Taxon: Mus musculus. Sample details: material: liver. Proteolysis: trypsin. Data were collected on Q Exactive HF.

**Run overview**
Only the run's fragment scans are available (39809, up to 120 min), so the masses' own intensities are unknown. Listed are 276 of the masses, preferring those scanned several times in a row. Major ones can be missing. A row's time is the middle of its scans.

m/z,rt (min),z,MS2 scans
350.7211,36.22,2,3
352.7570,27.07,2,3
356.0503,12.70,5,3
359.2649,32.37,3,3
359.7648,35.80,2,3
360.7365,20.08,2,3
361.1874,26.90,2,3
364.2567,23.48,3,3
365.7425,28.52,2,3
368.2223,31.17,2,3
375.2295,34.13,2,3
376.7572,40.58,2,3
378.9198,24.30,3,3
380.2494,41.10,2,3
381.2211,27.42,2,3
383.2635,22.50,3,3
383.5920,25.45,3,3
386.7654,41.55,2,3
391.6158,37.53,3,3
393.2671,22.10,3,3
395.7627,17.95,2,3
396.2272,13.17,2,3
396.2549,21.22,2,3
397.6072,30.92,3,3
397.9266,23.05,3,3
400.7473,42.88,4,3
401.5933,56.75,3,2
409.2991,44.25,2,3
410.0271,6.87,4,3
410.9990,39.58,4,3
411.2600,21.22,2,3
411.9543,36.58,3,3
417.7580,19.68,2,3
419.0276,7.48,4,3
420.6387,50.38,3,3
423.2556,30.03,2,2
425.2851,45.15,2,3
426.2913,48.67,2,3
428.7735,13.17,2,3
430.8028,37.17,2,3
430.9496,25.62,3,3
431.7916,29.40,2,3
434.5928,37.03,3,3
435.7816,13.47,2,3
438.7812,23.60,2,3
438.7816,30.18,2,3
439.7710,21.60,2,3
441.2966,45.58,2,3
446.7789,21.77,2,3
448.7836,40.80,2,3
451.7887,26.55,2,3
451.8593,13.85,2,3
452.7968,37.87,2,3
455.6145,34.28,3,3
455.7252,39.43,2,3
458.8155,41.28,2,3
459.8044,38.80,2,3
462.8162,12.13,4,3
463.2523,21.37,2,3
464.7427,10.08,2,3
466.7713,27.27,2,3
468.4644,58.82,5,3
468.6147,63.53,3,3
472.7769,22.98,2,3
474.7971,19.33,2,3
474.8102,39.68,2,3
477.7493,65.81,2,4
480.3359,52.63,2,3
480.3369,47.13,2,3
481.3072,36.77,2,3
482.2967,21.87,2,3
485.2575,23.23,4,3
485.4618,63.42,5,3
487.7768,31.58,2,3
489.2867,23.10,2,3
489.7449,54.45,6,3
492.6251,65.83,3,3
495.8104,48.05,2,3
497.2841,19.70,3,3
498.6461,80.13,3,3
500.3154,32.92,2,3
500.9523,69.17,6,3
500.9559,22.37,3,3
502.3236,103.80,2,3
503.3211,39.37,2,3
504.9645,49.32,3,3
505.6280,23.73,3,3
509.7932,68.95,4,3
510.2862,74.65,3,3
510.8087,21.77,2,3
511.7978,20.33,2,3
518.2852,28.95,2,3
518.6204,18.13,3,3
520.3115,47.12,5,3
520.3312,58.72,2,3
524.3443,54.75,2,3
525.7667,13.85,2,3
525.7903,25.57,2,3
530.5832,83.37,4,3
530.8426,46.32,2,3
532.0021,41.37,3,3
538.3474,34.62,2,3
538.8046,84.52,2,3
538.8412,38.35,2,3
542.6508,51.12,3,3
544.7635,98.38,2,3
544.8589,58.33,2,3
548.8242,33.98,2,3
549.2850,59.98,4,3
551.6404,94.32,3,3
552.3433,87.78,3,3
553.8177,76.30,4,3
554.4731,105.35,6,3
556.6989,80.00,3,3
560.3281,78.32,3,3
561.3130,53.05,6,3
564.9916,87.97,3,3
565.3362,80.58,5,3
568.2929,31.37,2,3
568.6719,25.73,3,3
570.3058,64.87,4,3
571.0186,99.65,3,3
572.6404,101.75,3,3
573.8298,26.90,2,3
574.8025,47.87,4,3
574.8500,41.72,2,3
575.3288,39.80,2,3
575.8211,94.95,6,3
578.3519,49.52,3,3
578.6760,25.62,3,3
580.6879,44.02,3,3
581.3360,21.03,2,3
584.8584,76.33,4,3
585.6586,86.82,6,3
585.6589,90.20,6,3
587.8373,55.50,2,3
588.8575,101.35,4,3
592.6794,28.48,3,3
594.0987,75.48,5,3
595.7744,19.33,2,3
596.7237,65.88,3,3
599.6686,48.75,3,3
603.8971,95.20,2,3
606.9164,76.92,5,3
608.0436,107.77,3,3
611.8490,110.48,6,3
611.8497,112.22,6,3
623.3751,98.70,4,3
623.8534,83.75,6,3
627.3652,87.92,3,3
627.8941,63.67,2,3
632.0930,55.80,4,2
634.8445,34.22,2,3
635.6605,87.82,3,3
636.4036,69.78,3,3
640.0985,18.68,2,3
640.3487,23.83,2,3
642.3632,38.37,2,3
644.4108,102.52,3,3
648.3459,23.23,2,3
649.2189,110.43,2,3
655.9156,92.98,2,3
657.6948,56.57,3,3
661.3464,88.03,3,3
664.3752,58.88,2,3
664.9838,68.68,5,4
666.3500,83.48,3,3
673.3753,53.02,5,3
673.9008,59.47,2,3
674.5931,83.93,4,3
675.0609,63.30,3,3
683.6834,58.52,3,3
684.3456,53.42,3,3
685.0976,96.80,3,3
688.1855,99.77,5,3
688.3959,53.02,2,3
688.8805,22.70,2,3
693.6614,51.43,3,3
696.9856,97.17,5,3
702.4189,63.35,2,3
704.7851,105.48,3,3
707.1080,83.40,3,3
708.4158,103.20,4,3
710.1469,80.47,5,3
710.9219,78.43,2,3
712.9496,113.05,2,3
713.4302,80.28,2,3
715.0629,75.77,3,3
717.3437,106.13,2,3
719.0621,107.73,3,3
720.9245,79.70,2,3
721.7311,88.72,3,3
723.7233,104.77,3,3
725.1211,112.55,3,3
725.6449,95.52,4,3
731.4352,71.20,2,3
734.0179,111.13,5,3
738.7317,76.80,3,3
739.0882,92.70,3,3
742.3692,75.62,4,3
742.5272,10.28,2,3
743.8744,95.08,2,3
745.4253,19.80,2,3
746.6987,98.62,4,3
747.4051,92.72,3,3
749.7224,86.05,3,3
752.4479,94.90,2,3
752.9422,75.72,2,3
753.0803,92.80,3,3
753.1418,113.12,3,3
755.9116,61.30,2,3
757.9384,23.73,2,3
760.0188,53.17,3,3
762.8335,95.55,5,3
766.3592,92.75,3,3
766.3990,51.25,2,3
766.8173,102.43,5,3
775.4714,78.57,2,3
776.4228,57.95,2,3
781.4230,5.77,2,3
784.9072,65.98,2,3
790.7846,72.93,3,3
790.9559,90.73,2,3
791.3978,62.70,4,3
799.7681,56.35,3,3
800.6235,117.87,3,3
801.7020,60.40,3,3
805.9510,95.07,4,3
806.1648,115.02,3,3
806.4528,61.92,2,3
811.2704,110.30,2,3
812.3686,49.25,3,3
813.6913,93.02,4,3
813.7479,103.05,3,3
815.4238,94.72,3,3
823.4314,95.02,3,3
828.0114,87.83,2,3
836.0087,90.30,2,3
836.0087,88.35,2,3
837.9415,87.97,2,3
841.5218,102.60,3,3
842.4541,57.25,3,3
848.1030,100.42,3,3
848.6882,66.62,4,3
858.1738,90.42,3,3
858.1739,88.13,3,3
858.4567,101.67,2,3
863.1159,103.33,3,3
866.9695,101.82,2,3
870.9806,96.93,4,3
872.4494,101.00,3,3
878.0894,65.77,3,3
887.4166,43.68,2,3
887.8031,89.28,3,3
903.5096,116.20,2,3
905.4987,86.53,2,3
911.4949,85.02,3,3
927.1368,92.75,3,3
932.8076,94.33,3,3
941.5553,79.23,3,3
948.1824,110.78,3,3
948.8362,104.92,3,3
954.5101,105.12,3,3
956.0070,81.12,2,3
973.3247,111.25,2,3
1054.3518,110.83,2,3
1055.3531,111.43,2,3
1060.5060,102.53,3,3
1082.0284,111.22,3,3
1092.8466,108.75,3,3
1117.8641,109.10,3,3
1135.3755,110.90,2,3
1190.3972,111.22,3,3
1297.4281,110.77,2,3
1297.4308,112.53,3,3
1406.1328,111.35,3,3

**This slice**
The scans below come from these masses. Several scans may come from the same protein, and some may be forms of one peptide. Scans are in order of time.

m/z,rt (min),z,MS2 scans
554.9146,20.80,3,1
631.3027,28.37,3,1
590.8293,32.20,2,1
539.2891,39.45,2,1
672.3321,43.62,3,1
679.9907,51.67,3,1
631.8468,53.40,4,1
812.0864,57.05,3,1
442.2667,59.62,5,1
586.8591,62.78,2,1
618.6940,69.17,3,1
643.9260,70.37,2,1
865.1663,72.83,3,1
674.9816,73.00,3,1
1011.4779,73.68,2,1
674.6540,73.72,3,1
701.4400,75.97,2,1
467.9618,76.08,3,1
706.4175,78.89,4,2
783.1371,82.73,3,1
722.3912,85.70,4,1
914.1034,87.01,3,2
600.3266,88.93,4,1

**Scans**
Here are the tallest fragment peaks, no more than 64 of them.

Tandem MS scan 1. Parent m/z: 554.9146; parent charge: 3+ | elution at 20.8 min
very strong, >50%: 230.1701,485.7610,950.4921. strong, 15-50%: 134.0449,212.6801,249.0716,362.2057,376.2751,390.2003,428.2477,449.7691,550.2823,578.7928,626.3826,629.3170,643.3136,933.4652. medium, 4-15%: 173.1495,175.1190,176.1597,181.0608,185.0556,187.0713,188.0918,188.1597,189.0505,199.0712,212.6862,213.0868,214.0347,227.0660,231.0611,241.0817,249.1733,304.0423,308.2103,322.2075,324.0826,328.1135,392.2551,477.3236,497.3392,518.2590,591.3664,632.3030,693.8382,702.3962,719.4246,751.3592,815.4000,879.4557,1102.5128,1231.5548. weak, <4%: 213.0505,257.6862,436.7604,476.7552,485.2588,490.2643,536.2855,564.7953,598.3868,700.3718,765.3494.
Candidate sequences:
- (+229.16)-KREPDDEGEEDD, near certain
What each peak is:
| m/z | ion |
|---|---|
| 134.04 | y1 |
| 230.17 | intact tag |
| 231.06 | y2-H2O |
| 249.07 | y2 |
| 249.17 | b2-NH3++ |
| 257.69 | b2++ |
| 322.21 | b3++ |
| 328.11 | internal-PDD |
| 428.25 | b5++ |
| 476.76 | b6-H2O++ |
| 485.76 | b6++ |
| 497.34 | b2-NH3 |
| 550.28 | b7++ |
| 578.79 | b8++ |
| 626.38 | b3-NH3 |
| 643.31 | b9++ |
| 765.35 | b11++ |

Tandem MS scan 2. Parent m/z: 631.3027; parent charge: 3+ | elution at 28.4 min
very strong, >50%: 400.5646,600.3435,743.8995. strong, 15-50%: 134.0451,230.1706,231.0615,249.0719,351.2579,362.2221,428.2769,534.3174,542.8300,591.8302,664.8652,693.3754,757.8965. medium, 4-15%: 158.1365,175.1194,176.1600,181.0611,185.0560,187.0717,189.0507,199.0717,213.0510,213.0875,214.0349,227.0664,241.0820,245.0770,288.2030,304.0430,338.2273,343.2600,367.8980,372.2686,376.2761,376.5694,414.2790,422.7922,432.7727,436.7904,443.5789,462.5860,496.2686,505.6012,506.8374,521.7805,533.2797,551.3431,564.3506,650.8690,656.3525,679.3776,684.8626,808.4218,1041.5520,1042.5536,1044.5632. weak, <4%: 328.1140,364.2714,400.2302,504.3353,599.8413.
Relative to scan 1, the neutral mass is about 229.16 Da heavier. Shared peaks include that scan's y1 and y2. Shifted by that mass, divided by the ion's charge: that scan's b2++ to 372.27, b3++ to 436.79, b5++ to 542.83, b6++ to 600.34, b7++ to 664.87.
Candidate sequences:
- (+229.16)-K(+229.16)REPDDEGEEDD, near certain
What each peak is:
| m/z | ion |
|---|---|
| 134.05 | y1 |
| 187.07 | internal-EG |
| 213.09 | internal-PD |
| 227.07 | internal-DE-H2O |
| 230.17 | intact tag |
| 231.06 | y2-H2O |
| 245.08 | internal-DE |
| 249.07 | y2 |
| 328.11 | internal-PDD |
| 372.27 | b2++ |
| 428.28 | b3-NH3++ |
| 436.79 | b3++ |
| 534.32 | b5-NH3++ |
| 542.83 | b5++ |
| 591.83 | b6-NH3++ |
| 600.34 | b6++ |
| 656.35 | b7-NH3++ |
| 664.87 | b7++ |
| 684.86 | b8-NH3++ |
| 693.38 | b8++ |
| 757.90 | b9++ |

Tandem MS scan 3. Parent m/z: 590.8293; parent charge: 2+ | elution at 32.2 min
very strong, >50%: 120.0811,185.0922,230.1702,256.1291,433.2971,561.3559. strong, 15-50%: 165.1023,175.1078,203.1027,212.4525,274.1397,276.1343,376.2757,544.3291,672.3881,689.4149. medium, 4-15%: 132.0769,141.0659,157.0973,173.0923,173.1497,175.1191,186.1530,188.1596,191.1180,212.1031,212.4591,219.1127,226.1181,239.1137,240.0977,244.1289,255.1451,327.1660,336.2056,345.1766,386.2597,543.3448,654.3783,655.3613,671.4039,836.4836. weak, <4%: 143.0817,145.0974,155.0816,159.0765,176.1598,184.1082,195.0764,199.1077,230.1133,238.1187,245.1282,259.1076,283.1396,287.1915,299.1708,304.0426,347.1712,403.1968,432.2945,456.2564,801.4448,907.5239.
Candidate sequences:
- TTAAFQQGK(+229.16), near certain
What each peak is:
| m/z | ion |
|---|---|
| 120.08 | immonium F |
| 143.08 | internal-AA |
| 145.10 | internal-TA-CO |
| 155.08 | internal-TA-H2O |
| 173.09 | internal-TA |
| 175.11 | a2 |
| 185.09 | b2-H2O |
| 191.12 | internal-AF-CO |
| 203.10 | b2 |
| 219.11 | internal-AF |
| 226.12 | internal-TAA-H2O |
| 230.17 | intact tag |
| 244.13 | internal-TAA |
| 256.13 | b3-H2O |
| 274.14 | b3 |
| 276.13 | internal-FQ |
| 327.17 | b4-H2O |
| 345.18 | b4 |
| 347.17 | internal-AFQ |
| 376.28 | y1 |
| 433.30 | y2 |
| 543.34 | y3-H2O |
| 544.33 | y3-NH3 |
| 561.36 | y3 |
| 671.40 | y4-H2O |
| 672.39 | y4-NH3 |
| 689.41 | y4 |
| 836.48 | y5 |
| 907.52 | y6 |

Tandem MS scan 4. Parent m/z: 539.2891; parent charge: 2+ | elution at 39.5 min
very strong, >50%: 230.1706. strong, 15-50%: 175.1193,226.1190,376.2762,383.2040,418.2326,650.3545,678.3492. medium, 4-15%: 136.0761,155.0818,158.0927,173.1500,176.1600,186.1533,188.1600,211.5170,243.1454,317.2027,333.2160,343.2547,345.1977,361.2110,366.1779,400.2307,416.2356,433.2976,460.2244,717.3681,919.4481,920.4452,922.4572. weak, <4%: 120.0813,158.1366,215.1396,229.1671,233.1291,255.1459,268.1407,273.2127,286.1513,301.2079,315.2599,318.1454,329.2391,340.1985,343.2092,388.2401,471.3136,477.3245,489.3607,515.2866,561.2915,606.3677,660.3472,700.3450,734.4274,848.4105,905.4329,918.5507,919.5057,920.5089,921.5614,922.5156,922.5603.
Candidate sequences:
- (+229.16)-MGPYPQR, very likely
What each peak is:
| m/z | ion |
|---|---|
| 136.08 | immonium Y |
| 158.09 | y1-NH3 |
| 175.12 | y1 |
| 230.17 | intact tag |
| 286.15 | y2-NH3 |
| 318.15 | internal-GPY |
| 333.22 | a1 |
| 361.21 | b1 |
| 383.20 | y3-NH3 |
| 400.23 | y3 |
| 418.23 | b2 |
| 515.29 | b3 |
| 650.35 | a4 |
| 660.35 | y5 |
| 678.35 | b4 |
| 700.35 | y6-NH3 |
| 717.37 | y6 |

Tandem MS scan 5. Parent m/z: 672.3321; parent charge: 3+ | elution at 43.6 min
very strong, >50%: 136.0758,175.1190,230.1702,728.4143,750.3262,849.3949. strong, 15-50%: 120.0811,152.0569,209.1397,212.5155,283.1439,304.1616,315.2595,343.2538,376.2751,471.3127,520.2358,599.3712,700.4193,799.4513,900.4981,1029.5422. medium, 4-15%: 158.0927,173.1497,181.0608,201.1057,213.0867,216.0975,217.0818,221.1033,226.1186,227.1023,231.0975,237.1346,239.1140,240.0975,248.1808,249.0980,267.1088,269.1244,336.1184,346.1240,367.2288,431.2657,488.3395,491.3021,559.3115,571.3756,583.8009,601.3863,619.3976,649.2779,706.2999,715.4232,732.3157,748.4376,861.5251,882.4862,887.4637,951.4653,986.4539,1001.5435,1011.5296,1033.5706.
Candidate sequences:
- (+229.16)-LQQEATEHVTESEER, near certain
What each peak is:
| m/z | ion |
|---|---|
| 158.09 | y1-NH3 |
| 175.12 | y1 |
| 209.14 | internal-HV-CO |
| 213.09 | internal-TE-H2O |
| 217.08 | internal-ES |
| 230.17 | intact tag |
| 231.10 | internal-TE |
| 237.13 | internal-HV |
| 239.11 | internal-EH-CO |
| 249.10 | internal-EH-H2O |
| 267.11 | internal-EH |
| 304.16 | y2 |
| 315.26 | a1 |
| 343.25 | b1 |
| 346.12 | internal-ESE |
| 471.31 | b2 |
| 520.24 | y4 |
| 571.38 | a3 |
| 583.80 | b8++ |
| 599.37 | b3 |
| 649.28 | y5 |
| 700.42 | a4 |
| 728.41 | b4 |
| 732.32 | y6-H2O |
| 750.33 | y6 |
| 799.45 | b5 |
| 849.39 | y7 |
| 882.49 | b6-H2O |
| 900.50 | b6 |
| 986.45 | y8 |
| 1001.54 | a7 |
| 1011.53 | b7-H2O |
| 1029.54 | b7 |

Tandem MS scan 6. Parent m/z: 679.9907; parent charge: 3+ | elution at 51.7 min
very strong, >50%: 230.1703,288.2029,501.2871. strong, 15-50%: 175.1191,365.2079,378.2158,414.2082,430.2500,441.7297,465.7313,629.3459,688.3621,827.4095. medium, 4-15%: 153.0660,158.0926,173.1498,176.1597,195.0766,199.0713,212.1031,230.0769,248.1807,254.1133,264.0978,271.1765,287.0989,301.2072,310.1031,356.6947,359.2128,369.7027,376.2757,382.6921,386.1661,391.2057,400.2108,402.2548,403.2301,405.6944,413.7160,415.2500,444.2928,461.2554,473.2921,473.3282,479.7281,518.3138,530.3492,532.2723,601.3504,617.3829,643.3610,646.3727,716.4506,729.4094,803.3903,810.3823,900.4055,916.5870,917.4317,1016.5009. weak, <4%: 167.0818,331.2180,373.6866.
Candidate sequences:
- (+229.16)-EAAQM(+15.99)DMVNDGVEDLR, toss-up
- (+229.16)-EAAQMDM(+15.99)VNDGVEDLR, long shot
What each peak is for the first candidate:
| m/z | ion |
|---|---|
| 158.09 | y1-NH3 |
| 175.12 | y1 |
| 230.08 | internal-ND |
| 230.17 | intact tag |
| 271.18 | y2-NH3 |
| 287.10 | internal-NDG |
| 288.20 | y2 |
| 331.22 | a1 |
| 359.21 | b1 |
| 386.17 | internal-VNDG |
| 402.25 | a2 |
| 403.23 | y3 |
| 430.25 | b2 |
| 473.29 | a3 |
| 501.29 | b3 |
| 532.27 | y4 |
| 601.35 | a4 |
| 629.35 | b4 |
| 688.36 | y6 |
| 803.39 | y7 |
| 827.41 | b6-CH4SO |
| 900.41 | y8-NH3 |
| 917.43 | y8 |
| 1016.50 | y9 |
Looks chimeric with: (+229.16)-ANIDVSGPK(+229.16) [z=2] - y1 376.28, b2 415.25, y2 473.33, y3 530.35, y4 617.38, b4 643.36, y5 716.45

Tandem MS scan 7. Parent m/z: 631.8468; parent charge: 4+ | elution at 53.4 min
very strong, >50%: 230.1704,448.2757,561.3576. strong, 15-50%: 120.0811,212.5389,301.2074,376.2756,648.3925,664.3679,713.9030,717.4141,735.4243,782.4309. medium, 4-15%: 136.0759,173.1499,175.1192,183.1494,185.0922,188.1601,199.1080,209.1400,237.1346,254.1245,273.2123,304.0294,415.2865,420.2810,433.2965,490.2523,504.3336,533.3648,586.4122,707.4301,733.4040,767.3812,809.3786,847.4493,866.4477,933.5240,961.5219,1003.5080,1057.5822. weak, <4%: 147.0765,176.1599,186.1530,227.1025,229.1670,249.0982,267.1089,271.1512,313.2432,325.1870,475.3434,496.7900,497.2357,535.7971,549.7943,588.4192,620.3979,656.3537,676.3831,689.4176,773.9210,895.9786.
Candidate sequences:
- (+229.16)-AFLSSPEHVNRPINGN(+0.98)GK(+229.16)Q, very likely
What each peak is:
| m/z | ion |
|---|---|
| 120.08 | immonium F |
| 147.08 | y1 |
| 185.09 | internal-SP |
| 199.11 | internal-PE-CO |
| 209.14 | internal-HV-CO |
| 227.10 | internal-PE |
| 230.17 | intact tag |
| 237.13 | internal-HV |
| 249.10 | internal-EH-H2O |
| 267.11 | internal-EH |
| 271.15 | internal-NR |
| 273.21 | a1 |
| 301.21 | b1 |
| 325.19 | internal-PIN |
| 415.29 | internal-GK(+229.16) |
| 420.28 | a2 |
| 448.28 | b2 |
| 497.24 | internal-PINGN(+0.98) |
| 504.33 | y2 |
| 533.36 | a3 |
| 549.79 | b8++ |
| 561.36 | b3 |
| 620.40 | a4 |
| 648.39 | b4 |
| 656.35 | b10++ |
| 664.37 | y10++ |
| 676.38 | y4 |
| 707.43 | a5 |
| 713.90 | y11++ |
| 717.41 | b5-H2O |
| 733.40 | y5 |
| 735.42 | b5 |
| 773.92 | b12-H2O++ |
| 782.43 | y12++ |
| 847.45 | y6 |
| 933.52 | a7 |
| 961.52 | b7 |
| 1057.58 | y8 |

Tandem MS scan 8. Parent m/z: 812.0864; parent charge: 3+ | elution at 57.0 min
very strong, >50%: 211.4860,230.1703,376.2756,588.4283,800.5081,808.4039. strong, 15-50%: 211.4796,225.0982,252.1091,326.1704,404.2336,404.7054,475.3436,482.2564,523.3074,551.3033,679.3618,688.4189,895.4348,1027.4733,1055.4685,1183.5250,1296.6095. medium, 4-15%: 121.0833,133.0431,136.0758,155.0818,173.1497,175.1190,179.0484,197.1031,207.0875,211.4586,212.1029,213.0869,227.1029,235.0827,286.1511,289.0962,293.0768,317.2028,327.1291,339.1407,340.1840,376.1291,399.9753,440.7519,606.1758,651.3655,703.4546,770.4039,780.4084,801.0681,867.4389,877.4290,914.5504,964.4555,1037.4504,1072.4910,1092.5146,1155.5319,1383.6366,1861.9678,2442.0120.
Candidate sequences:
- (+229.16)-SSFQESC(+57.02)QISHNPDIVK(+229.16), near certain
What each peak is:
| m/z | ion |
|---|---|
| 133.04 | immonium C(cam) |
| 197.10 | internal-SH-CO |
| 207.09 | internal-SH-H2O |
| 212.10 | internal-NP |
| 213.09 | internal-PD |
| 225.10 | internal-SH |
| 230.17 | intact tag |
| 252.11 | internal-HN |
| 289.10 | internal-C(+57.02)Q |
| 317.20 | b1 |
| 326.17 | internal-PDI |
| 327.13 | internal-NPD |
| 339.14 | internal-SHN |
| 376.13 | internal-SC(+57.02)Q |
| 376.28 | y1 |
| 404.23 | b2 |
| 475.34 | y2 |
| 523.31 | a3 |
| 551.30 | b3 |
| 588.43 | y3 |
| 651.37 | a4 |
| 679.36 | b4 |
| 703.45 | y4 |
| 770.40 | y11++ |
| 780.41 | a5 |
| 800.51 | y5 |
| 808.40 | b5 |
| 867.44 | a6 |
| 877.43 | b6-H2O |
| 895.43 | b6 |
| 914.55 | y6 |
| 1027.47 | a7 |
| 1037.45 | b7-H2O |
| 1055.47 | b7 |
| 1155.53 | a8 |
| 1183.53 | b8 |
| 1296.61 | b9 |
| 1383.64 | b10 |

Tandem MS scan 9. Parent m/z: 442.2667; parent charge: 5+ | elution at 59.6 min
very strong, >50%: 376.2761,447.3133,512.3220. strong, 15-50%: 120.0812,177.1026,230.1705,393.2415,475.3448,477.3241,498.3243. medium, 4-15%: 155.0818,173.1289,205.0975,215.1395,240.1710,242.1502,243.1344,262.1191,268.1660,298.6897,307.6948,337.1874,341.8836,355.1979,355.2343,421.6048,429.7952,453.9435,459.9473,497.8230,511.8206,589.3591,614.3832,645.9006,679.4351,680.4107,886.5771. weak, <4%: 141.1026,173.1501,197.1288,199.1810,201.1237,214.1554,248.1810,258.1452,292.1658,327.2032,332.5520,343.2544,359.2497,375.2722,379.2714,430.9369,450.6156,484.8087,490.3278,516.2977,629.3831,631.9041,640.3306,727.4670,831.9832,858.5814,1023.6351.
Candidate sequences: no confident match

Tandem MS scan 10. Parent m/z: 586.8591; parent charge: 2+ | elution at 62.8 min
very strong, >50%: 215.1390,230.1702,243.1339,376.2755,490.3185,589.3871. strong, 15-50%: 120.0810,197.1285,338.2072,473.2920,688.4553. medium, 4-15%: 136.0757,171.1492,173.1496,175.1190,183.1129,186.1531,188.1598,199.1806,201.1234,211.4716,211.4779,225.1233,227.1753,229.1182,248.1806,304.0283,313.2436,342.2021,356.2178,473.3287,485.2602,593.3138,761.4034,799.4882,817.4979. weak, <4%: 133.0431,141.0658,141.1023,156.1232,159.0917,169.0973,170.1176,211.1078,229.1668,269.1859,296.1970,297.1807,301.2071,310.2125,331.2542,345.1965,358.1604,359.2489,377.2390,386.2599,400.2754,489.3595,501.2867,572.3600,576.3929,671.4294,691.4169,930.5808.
Candidate sequences:
- ELLEVVNK(+229.16), near certain
What each peak is:
| m/z | ion |
|---|---|
| 199.18 | internal-LL-CO |
| 201.12 | internal-EV-CO |
| 211.11 | internal-EV-H2O |
| 215.14 | a2 |
| 225.12 | b2-H2O |
| 227.18 | internal-LL |
| 229.12 | internal-EV |
| 230.17 | intact tag |
| 243.13 | b2 |
| 338.21 | b3-H2O |
| 342.20 | internal-LEV |
| 356.22 | b3 |
| 359.25 | y1-NH3 |
| 376.28 | y1 |
| 473.29 | y2-NH3 |
| 485.26 | b4 |
| 490.32 | y2 |
| 572.36 | y3-NH3 |
| 589.39 | y3 |
| 671.43 | y4-NH3 |
| 688.46 | y4 |
| 799.49 | y5-H2O |
| 817.50 | y5 |
| 930.58 | y6 |

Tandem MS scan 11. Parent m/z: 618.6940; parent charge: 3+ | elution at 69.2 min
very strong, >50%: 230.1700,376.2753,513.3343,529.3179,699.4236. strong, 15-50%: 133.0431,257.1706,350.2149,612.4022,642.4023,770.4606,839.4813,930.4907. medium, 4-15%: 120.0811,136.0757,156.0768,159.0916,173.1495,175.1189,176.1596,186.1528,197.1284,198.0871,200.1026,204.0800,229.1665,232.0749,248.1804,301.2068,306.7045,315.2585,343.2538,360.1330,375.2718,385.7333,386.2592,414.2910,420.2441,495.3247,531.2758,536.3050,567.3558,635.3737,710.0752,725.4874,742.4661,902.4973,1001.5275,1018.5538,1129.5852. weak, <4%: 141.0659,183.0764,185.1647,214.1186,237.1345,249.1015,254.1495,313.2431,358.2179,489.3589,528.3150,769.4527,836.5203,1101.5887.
Candidate sequences:
- (+229.16)-LADIGAC(+57.02)AQIVHK(+229.16), near certain
What each peak is:
| m/z | ion |
|---|---|
| 133.04 | immonium C(cam) |
| 200.10 | internal-AQ |
| 204.08 | internal-AC(+57.02)-CO |
| 230.17 | intact tag |
| 232.07 | internal-AC(+57.02) |
| 237.13 | internal-VH |
| 257.17 | y2++ |
| 306.70 | y3++ |
| 315.26 | a1 |
| 343.25 | b1 |
| 360.13 | internal-C(+57.02)AQ |
| 376.28 | y1 |
| 414.29 | b2 |
| 495.32 | y2-H2O |
| 513.33 | y2 |
| 529.32 | b3 |
| 612.40 | y3 |
| 642.40 | b4 |
| 699.42 | b5 |
| 725.49 | y4 |
| 742.47 | a6 |
| 770.46 | b6 |
| 836.52 | y5-NH3 |
| 902.50 | a7 |
| 930.49 | b7 |
| 1001.53 | b8 |
| 1101.59 | a9 |
| 1129.59 | b9 |

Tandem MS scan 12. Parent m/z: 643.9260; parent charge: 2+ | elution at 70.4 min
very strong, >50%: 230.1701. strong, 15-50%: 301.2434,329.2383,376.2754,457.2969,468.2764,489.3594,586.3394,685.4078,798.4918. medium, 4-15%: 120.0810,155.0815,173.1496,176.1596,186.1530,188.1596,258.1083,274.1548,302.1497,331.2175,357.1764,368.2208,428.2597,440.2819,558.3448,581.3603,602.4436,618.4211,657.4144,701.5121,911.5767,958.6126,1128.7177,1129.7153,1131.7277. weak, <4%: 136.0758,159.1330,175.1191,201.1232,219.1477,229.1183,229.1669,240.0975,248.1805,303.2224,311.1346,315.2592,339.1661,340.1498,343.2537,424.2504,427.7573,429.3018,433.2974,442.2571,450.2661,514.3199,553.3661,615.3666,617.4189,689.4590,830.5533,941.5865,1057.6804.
Candidate sequences:
- (+229.16)-VQEVLLK(+229.16), near certain
What each peak is:
| m/z | ion |
|---|---|
| 201.12 | internal-EV-CO |
| 229.12 | internal-EV |
| 230.17 | intact tag |
| 240.10 | internal-QE-H2O |
| 258.11 | internal-QE |
| 301.24 | a1 |
| 329.24 | b1 |
| 339.17 | internal-QEV-H2O |
| 357.18 | internal-QEV |
| 376.28 | y1 |
| 429.30 | a2 |
| 457.30 | b2 |
| 489.36 | y2 |
| 558.34 | a3 |
| 586.34 | b3 |
| 602.44 | y3 |
| 657.41 | a4 |
| 685.41 | b4 |
| 701.51 | y4 |
| 798.49 | b5 |
| 830.55 | y5 |
| 911.58 | b6 |
| 941.59 | y6-NH3 |
| 958.61 | y6 |

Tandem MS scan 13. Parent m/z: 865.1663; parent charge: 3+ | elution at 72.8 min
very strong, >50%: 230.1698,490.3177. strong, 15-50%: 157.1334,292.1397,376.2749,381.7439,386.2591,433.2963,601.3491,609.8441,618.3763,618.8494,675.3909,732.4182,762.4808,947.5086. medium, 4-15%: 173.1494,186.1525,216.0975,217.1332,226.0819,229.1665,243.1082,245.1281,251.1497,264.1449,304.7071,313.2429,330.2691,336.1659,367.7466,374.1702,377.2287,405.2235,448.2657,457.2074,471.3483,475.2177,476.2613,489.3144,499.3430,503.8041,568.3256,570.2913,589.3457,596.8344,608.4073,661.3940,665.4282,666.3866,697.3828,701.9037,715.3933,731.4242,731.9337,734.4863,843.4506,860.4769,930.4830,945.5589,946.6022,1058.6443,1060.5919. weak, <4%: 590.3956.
Candidate sequences:
- ALPGHLK(+229.16)PFETLLSQNQGGK(+229.16), near certain
What each peak is:
| m/z | ion |
|---|---|
| 157.13 | a2 |
| 230.17 | intact tag |
| 243.11 | internal-QGG |
| 292.14 | internal-PGH |
| 374.17 | internal-PFE |
| 376.27 | y1 |
| 405.22 | internal-LPGH |
| 433.30 | y2 |
| 448.27 | a5 |
| 475.22 | internal-PFET |
| 476.26 | b5 |
| 490.32 | y3 |
| 589.35 | b6 |
| 601.35 | y4-NH3 |
| 608.41 | internal-HLK(+229.16) |
| 618.38 | y4 |
| 665.43 | internal-GHLK(+229.16) |
| 701.90 | b11-H2O++ |
| 715.39 | y5-NH3 |
| 731.42 | internal-K(+229.16)PFE |
| 732.42 | y5 |
| 762.48 | internal-PGHLK(+229.16) |
| 843.45 | y6-NH3 |
| 860.48 | y6 |
| 930.48 | y7-NH3 |
| 946.60 | b7 |
| 947.51 | y7 |
| 1060.59 | y8 |

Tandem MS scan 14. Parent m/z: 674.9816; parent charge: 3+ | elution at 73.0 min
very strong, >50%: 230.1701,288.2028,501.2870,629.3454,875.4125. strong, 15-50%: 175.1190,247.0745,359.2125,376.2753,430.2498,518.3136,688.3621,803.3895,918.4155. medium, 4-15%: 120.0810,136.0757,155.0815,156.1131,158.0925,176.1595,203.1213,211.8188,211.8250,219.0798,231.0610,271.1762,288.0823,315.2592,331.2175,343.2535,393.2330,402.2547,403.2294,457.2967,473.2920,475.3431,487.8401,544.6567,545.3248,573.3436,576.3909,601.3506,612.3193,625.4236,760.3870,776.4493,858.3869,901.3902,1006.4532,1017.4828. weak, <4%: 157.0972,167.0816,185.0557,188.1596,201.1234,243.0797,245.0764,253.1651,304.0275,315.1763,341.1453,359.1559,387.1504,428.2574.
Candidate sequences:
- (+229.16)-EAAQMDMVN(+0.98)DGVEDLR, near certain
What each peak is:
| m/z | ion |
|---|---|
| 157.10 | internal-GV |
| 158.09 | y1-NH3 |
| 175.12 | y1 |
| 219.08 | internal-MD-CO |
| 230.17 | intact tag |
| 231.06 | internal-N(+0.98)D |
| 245.08 | internal-ED |
| 247.07 | internal-MD |
| 271.18 | y2-NH3 |
| 288.08 | internal-N(+0.98)DG |
| 288.20 | y2 |
| 331.22 | a1 |
| 359.21 | b1 |
| 387.15 | internal-VN(+0.98)DG |
| 402.25 | a2 |
| 403.23 | y3 |
| 430.25 | b2 |
| 473.29 | a3 |
| 501.29 | b3 |
| 601.35 | a4 |
| 612.32 | b4-NH3 |
| 629.35 | b4 |
| 688.36 | y6 |
| 760.39 | b5 |
| 803.39 | y7 |
| 858.39 | b6-NH3 |
| 875.41 | b6 |
| 901.39 | y8-NH3 |
| 918.42 | y8 |
| 1006.45 | b7 |
| 1017.48 | y9 |

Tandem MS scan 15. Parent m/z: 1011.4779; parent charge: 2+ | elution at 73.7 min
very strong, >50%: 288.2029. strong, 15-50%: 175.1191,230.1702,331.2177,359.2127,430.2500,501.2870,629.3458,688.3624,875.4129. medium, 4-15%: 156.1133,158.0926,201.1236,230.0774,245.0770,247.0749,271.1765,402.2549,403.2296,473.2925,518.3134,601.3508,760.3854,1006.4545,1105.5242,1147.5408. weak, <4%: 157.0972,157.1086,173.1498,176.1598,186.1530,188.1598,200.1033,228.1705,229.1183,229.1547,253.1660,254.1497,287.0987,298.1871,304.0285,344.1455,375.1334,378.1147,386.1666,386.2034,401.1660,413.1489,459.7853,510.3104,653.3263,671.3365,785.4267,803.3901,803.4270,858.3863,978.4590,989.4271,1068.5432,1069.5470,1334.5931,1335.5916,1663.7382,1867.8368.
Relative to scan 14, the neutral mass is about 0.98 Da lighter. Shared peaks include that scan's b5, b6, b7, y1, y2, y3, y6 and y7.
Candidate sequences:
- (+229.16)-EAAQMDMVNDGVEDLR, near certain
What each peak is:
| m/z | ion |
|---|---|
| 157.10 | internal-GV |
| 157.11 | y1-H2O |
| 158.09 | y1-NH3 |
| 175.12 | y1 |
| 200.10 | internal-AQ |
| 201.12 | internal-VE-CO |
| 229.12 | internal-VE |
| 230.08 | internal-ND |
| 230.17 | intact tag |
| 245.08 | internal-ED |
| 247.07 | internal-MD |
| 271.18 | y2-NH3 |
| 287.10 | internal-NDG |
| 288.20 | y2 |
| 331.22 | a1 |
| 344.15 | internal-VED |
| 359.21 | b1 |
| 375.13 | internal-QMD |
| 378.11 | internal-MDM |
| 386.17 | internal-VNDG |
| 386.20 | y3-NH3 |
| 401.17 | internal-DGVE |
| 402.25 | a2 |
| 403.23 | y3 |
| 430.25 | b2 |
| 473.29 | a3 |
| 501.29 | b3 |
| 601.35 | a4 |
| 629.35 | b4 |
| 671.34 | y6-NH3 |
| 688.36 | y6 |
| 760.39 | b5 |
| 803.39 | y7 |
| 858.39 | b6-NH3 |
| 875.41 | b6 |
| 978.46 | a7 |
| 989.43 | b7-NH3 |
| 1006.45 | b7 |
| 1105.52 | b8 |
| 1147.54 | y10 |
| 1334.59 | b10 |
| 1335.59 | b10 isotope |
| 1663.74 | y15 |

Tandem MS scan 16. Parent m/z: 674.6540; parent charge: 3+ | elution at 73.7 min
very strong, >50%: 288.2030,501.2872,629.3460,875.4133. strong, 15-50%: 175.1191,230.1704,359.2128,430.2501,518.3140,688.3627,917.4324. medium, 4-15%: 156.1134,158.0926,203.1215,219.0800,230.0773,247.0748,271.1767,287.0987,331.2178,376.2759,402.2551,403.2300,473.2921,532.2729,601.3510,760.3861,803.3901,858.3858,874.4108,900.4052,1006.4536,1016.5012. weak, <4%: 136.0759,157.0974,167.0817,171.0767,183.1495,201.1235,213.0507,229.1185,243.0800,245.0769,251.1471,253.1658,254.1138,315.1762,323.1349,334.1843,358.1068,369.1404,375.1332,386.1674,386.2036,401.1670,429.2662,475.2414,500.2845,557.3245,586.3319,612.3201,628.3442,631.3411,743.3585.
Same neutral mass as scan 15, at another charge and at about the same time. Recurring here: that scan's b5, b6, b7, y1, y2, y3, y6 and y7.
Candidate sequences:
- (+229.16)-EAAQMDMVNDGVEDLR, near certain
What each peak is:
| m/z | ion |
|---|---|
| 157.10 | internal-GV |
| 158.09 | y1-NH3 |
| 175.12 | y1 |
| 201.12 | internal-VE-CO |
| 219.08 | internal-MD-CO |
| 229.12 | internal-VE |
| 230.08 | internal-ND |
| 230.17 | intact tag |
| 245.08 | internal-ED |
| 247.07 | internal-MD |
| 271.18 | y2-NH3 |
| 287.10 | internal-NDG |
| 288.20 | y2 |
| 331.22 | a1 |
| 359.21 | b1 |
| 375.13 | internal-QMD |
| 386.17 | internal-VNDG |
| 386.20 | y3-NH3 |
| 401.17 | internal-DGVE |
| 402.26 | a2 |
| 403.23 | y3 |
| 430.25 | b2 |
| 473.29 | a3 |
| 501.29 | b3 |
| 532.27 | y4 |
| 601.35 | a4 |
| 612.32 | b4-NH3 |
| 629.35 | b4 |
| 631.34 | y5 |
| 688.36 | y6 |
| 743.36 | b5-NH3 |
| 760.39 | b5 |
| 803.39 | y7 |
| 858.39 | b6-NH3 |
| 875.41 | b6 |
| 900.41 | y8-NH3 |
| 917.43 | y8 |
| 1006.45 | b7 |
| 1016.50 | y9 |

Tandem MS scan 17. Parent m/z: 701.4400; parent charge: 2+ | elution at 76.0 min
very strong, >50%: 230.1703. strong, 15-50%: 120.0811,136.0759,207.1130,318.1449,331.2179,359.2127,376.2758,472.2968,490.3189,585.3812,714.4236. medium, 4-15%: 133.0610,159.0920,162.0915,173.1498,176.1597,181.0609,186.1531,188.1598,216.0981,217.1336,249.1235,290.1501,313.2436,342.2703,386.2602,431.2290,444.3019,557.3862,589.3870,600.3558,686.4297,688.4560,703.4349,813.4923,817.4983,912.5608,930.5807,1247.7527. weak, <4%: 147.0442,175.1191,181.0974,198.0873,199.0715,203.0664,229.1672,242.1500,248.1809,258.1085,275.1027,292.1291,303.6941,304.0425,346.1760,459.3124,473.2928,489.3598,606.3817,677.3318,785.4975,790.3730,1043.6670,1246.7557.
Compared with scan 10, this peptide measures about 229.16 Da heavier. Recurring here: that scan's y1, y2, y3, y4, y5 and y6. Moved by the same mass: scan 10's b2 to 472.30, b3 to 585.38, b4 to 714.42.
Candidate sequences:
- (+229.16)-ELLEVVNK(+229.16), near certain
What each peak is:
| m/z | ion |
|---|---|
| 230.17 | intact tag |
| 331.22 | a1 |
| 359.21 | b1 |
| 376.28 | y1 |
| 444.30 | a2 |
| 472.30 | b2 |
| 473.29 | y2-NH3 |
| 490.32 | y2 |
| 557.39 | a3 |
| 585.38 | b3 |
| 589.39 | y3 |
| 686.43 | a4 |
| 688.46 | y4 |
| 714.42 | b4 |
| 785.50 | a5 |
| 813.49 | b5 |
| 817.50 | y5 |
| 912.56 | b6 |
| 930.58 | y6 |
| 1043.67 | y7 |

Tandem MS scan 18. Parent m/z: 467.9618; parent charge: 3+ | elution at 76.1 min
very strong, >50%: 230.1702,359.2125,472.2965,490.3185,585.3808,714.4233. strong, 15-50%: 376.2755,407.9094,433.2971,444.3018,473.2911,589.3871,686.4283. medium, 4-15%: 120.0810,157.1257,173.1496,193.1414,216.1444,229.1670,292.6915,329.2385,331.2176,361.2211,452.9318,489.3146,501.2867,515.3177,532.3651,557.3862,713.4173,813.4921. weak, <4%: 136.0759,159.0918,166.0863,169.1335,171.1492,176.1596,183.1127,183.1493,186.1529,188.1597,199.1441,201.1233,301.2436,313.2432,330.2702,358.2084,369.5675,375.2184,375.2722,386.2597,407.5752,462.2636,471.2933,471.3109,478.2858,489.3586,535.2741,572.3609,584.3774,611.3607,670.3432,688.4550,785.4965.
Same neutral mass as scan 17, in a different charge state and at about the same time. The peaks in common include that scan's b2, b3, b4, b5, y1, y2, y3 and y4.
Candidate sequences:
- (+229.16)-ELLEVVNK(+229.16), near certain
What each peak is:
| m/z | ion |
|---|---|
| 171.15 | internal-VV-CO |
| 199.14 | internal-VV |
| 230.17 | intact tag |
| 331.22 | a1 |
| 359.21 | b1 |
| 376.28 | y1 |
| 444.30 | a2 |
| 472.30 | b2 |
| 473.29 | y2-NH3 |
| 490.32 | y2 |
| 557.39 | a3 |
| 572.36 | y3-NH3 |
| 585.38 | b3 |
| 589.39 | y3 |
| 686.43 | a4 |
| 688.46 | y4 |
| 714.42 | b4 |
| 785.50 | a5 |
| 813.49 | b5 |

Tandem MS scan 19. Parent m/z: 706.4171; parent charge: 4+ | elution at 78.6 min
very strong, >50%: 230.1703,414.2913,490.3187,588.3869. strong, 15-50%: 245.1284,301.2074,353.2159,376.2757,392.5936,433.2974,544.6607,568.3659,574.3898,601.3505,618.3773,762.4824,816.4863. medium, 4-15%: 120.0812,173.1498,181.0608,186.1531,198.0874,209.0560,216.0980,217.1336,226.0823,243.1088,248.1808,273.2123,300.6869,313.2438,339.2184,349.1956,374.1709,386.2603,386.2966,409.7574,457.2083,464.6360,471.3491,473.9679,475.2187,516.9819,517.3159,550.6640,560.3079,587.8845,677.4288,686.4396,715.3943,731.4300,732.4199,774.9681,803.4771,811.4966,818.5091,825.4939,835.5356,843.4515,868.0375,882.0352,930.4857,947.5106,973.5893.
Compared with scan 13, this peptide measures about 229.16 Da heavier. Shared peaks include that scan's y1, y2, y3, y4, y5 and y7. Moved by the same mass: that scan's b6 to 818.51.
Candidate sequences:
- (+229.16)-ALPGHLK(+229.16)PFETLLSQNQGGK(+229.16), near certain
What each peak is:
| m/z | ion |
|---|---|
| 120.08 | immonium F |
| 198.09 | internal-SQ-H2O |
| 216.10 | internal-SQ |
| 217.13 | internal-PF-CO |
| 230.17 | intact tag |
| 243.11 | internal-QN |
| 245.13 | internal-PF |
| 273.21 | a1 |
| 301.21 | b1 |
| 353.22 | b5++ |
| 374.17 | internal-PFE |
| 376.28 | y1 |
| 386.30 | a2 |
| 392.59 | b7+++ |
| 409.76 | b6++ |
| 414.29 | b2 |
| 433.30 | y2 |
| 471.35 | internal-LK(+229.16) |
| 473.97 | b9+++ |
| 475.22 | internal-PFET |
| 490.32 | y3 |
| 516.98 | b10+++ |
| 517.32 | b10+++ isotope |
| 550.66 | b11+++ |
| 568.37 | b4 |
| 588.39 | b7++ |
| 601.35 | y4-NH3 |
| 618.38 | y4 |
| 715.39 | y5-NH3 |
| 731.43 | internal-K(+229.16)PFE |
| 732.42 | y5 |
| 762.48 | internal-PGHLK(+229.16) |
| 774.97 | b10++ |
| 816.49 | b11-H2O++ |
| 818.51 | b6 |
| 825.49 | b11++ |
| 843.45 | y6-NH3 |
| 882.04 | b12++ |
| 930.49 | y7-NH3 |
| 947.51 | y7 |

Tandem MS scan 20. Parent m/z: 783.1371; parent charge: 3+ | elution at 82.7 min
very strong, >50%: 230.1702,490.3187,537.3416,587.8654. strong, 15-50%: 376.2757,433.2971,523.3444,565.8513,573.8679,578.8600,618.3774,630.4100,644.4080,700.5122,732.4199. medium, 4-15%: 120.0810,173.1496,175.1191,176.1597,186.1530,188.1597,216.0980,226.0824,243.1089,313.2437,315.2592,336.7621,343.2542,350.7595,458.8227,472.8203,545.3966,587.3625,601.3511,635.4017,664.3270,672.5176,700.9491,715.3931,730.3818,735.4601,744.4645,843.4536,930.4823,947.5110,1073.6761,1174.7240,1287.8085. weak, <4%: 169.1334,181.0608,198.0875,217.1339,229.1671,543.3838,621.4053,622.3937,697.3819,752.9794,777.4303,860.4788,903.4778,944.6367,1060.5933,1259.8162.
Relative to scan 13, the neutral mass is about 246.09 Da lighter. Recurring here: scan 13's y1, y2, y3, y4, y5, y6, y7 and y8. Moved by the same mass: that scan's b6 to 343.25 (b1 here), b7 to 700.51 (b2 here).
Candidate sequences:
- (+229.16)-LK(+229.16)PFETLLSQNQGGK(+229.16), near certain
What each peak is:
| m/z | ion |
|---|---|
| 120.08 | immonium F |
| 198.09 | internal-SQ-H2O |
| 216.10 | internal-SQ |
| 230.17 | intact tag |
| 243.11 | internal-QN |
| 315.26 | a1 |
| 343.25 | b1 |
| 350.76 | b2++ |
| 376.28 | y1 |
| 433.30 | y2 |
| 472.82 | b4++ |
| 490.32 | y3 |
| 537.34 | b5++ |
| 578.86 | b6-H2O++ |
| 587.87 | b6++ |
| 601.35 | y4-NH3 |
| 618.38 | y4 |
| 635.40 | b7-H2O++ |
| 644.41 | b7++ |
| 672.52 | a2 |
| 700.51 | b2 |
| 700.95 | b8++ |
| 715.39 | y5-NH3 |
| 732.42 | y5 |
| 735.46 | b9-H2O++ |
| 744.46 | b9++ |
| 843.45 | y6-NH3 |
| 860.48 | y6 |
| 930.48 | y7-NH3 |
| 944.64 | b4 |
| 947.51 | y7 |
| 1060.59 | y8 |
| 1073.68 | b5 |
| 1174.72 | b6 |
| 1259.82 | a7 |
| 1287.81 | b7 |

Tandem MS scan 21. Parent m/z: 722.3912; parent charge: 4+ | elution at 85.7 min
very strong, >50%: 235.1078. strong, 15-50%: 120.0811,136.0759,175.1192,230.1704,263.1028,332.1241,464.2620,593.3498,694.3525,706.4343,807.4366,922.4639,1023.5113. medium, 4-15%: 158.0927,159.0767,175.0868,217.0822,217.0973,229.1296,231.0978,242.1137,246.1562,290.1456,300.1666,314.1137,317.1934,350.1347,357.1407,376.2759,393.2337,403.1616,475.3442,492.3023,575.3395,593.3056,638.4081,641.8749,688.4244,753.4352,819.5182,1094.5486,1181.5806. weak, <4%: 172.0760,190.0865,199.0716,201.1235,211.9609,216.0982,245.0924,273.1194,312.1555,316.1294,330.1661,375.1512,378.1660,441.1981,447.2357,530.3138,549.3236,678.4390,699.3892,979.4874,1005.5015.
Candidate sequences:
- (+229.16)-YVTLIYTNYENGK(+229.16)N(+0.98)DYVK(+229.16) via the M+1 peak, toss-up
- (+229.16)-YVTLIYTNYEN(+0.98)GK(+229.16)NDYVK(+229.16) via the M+1 peak, long shot
What each peak is for the first candidate:
| m/z | ion |
|---|---|
| 136.08 | immonium Y |
| 230.17 | intact tag |
| 376.28 | y1 |
| 393.23 | b1 |
| 475.34 | y2 |
| 492.30 | b2 |
| 575.34 | b3-H2O |
| 593.35 | b3 |
| 638.41 | y3 |
| 641.87 | y7++ |
| 678.44 | a4 |
| 688.42 | b4-H2O |
| 706.43 | b4 |
| 753.44 | y4 |
| 819.52 | b5 |

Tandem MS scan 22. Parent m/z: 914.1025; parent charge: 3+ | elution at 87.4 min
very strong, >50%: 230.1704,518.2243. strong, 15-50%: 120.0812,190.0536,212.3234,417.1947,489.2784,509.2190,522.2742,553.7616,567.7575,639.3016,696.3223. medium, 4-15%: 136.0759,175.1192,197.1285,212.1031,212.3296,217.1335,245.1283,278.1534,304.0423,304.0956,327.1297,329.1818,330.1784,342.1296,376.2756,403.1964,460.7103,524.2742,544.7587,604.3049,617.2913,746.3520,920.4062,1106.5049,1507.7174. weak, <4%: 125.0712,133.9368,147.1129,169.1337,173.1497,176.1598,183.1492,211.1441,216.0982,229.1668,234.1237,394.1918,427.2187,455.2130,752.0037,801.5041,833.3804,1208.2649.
Candidate sequences:
- (+229.16)-YMN(+0.98)GHSDVVMGLVSVNSDDLNSR via the M+1 peak, toss-up
What each peak is:
| m/z | ion |
|---|---|
| 136.08 | immonium Y |
| 175.12 | y1 |
| 230.17 | intact tag |
| 304.10 | internal-MN(+0.98)G |
| 417.19 | b5++ |
| 460.71 | b6++ |
| 489.28 | y4 |
| 509.22 | b7-H2O++ |
| 518.22 | b7++ |
| 524.27 | b2 |
| 553.76 | y10++ |
| 567.76 | b8++ |
| 604.30 | y5 |
| 617.29 | b9++ |
| 639.30 | b3 |
| 696.32 | b4 |
| 833.38 | b5 |
| 920.41 | b6 |
| 1106.50 | y10 |

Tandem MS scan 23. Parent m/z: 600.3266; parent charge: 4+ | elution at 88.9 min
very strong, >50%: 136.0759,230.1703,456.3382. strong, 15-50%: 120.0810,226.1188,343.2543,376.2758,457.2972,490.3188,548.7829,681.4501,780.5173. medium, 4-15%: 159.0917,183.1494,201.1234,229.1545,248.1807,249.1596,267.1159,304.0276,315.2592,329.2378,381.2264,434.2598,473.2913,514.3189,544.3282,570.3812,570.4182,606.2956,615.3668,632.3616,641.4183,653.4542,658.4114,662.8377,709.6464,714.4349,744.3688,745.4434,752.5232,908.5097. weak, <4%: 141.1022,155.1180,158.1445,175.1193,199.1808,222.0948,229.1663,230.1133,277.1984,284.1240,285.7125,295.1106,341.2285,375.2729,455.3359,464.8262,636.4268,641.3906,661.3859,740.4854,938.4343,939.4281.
Candidate sequences:
- (+229.16)-LLPQVMYLDGYDRDNK(+229.16), near certain
What each peak is:
| m/z | ion |
|---|---|
| 136.08 | immonium Y |
| 226.12 | internal-PQ |
| 230.17 | intact tag |
| 267.12 | internal-MY-CO |
| 295.11 | internal-MY |
| 315.26 | a1 |
| 343.25 | b1 |
| 376.28 | y1 |
| 381.23 | y4++ |
| 456.34 | b2 |
| 473.29 | y2-NH3 |
| 490.32 | y2 |
| 548.78 | y7++ |
| 606.30 | y8++ |
| 653.45 | a4 |
| 662.84 | y9++ |
| 681.45 | b4 |
| 744.37 | y10++ |
| 752.52 | a5 |
| 780.52 | b5 |
Looks chimeric with: (+229.16)-LGGSAVISLEGK(+229.16)PL [z=3] - y2 229.15, b3 457.30, b4 544.33, b5 615.37, b6 714.43

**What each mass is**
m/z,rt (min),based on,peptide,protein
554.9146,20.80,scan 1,(+229.16)-KREPDDEGEEDD,Anp32a
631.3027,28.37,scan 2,(+229.16)-K(+229.16)REPDDEGEEDD,Anp32a
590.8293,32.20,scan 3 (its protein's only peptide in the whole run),TTAAFQQGK(+229.16),Snrpc (rests on one peptide)
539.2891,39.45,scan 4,(+229.16)-MGPYPQR,Hyou1
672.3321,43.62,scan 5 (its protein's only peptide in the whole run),(+229.16)-LQQEATEHVTESEER,Emilin1 (rests on one peptide)
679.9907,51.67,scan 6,(+229.16)-EAAQM(+15.99)DMVNDGVEDLR (site uncertain),Gstp1
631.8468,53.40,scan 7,(+229.16)-AFLSSPEHVNRPINGN(+0.98)GK(+229.16)Q,Gstp1 (or a close relative)
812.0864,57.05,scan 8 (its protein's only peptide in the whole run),(+229.16)-SSFQESC(+57.02)QISHNPDIVK(+229.16),Cobll1 (rests on one peptide)
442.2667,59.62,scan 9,unlabelled,-
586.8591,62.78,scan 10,ELLEVVNK(+229.16),Mat1a
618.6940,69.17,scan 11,(+229.16)-LADIGAC(+57.02)AQIVHK(+229.16),Cth
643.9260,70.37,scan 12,(+229.16)-VQEVLLK(+229.16),Hyou1
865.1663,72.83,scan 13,ALPGHLK(+229.16)PFETLLSQNQGGK(+229.16),Gstp1 (or a close relative)
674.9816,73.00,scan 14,(+229.16)-EAAQMDMVN(+0.98)DGVEDLR,Gstp1
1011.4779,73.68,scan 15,(+229.16)-EAAQMDMVNDGVEDLR,Gstp1
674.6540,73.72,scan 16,(+229.16)-EAAQMDMVNDGVEDLR,Gstp1
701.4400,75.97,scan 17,(+229.16)-ELLEVVNK(+229.16),Mat1a
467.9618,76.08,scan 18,(+229.16)-ELLEVVNK(+229.16),Mat1a
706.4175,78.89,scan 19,(+229.16)-ALPGHLK(+229.16)PFETLLSQNQGGK(+229.16),Gstp1 (or a close relative)
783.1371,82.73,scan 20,(+229.16)-LK(+229.16)PFETLLSQNQGGK(+229.16),Gstp1 (or a close relative)
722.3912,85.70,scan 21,(+229.16)-YVTLIYTNYENGK(+229.16)N(+0.98)DYVK(+229.16) via the M+1 peak (uncertain),Gstp1
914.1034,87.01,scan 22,(+229.16)-YMN(+0.98)GHSDVVMGLVSVNSDDLNSR via the M+1 peak (only a guess),"Cth, if the peptide is right"
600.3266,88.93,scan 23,(+229.16)-LLPQVMYLDGYDRDNK(+229.16),Anp32a

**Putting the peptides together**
- Scans 1, 2 and 23: 2 peptides of Acidic leucine-rich nuclear phosphoprotein 32 family member A (Anp32a, O35381). These scans cover residues 138-153 and 236-247 of its 247 residues.
- Scans 4 and 12: 2 peptides of Hypoxia up-regulated protein 1 (Hyou1, Q9JKR6). These scans cover residues 392-398 and 473-479 of its 999 residues.
- Scans 6, 7, 13, 14, 15, 16, 19, 20 and 21: 5 peptides of Glutathione S-transferase P 1 (Gstp1, P19157). These scans cover residues 86-101, 104-141 and 192-210 of its 210 residues. 3 of the peptides could also come from a close relative.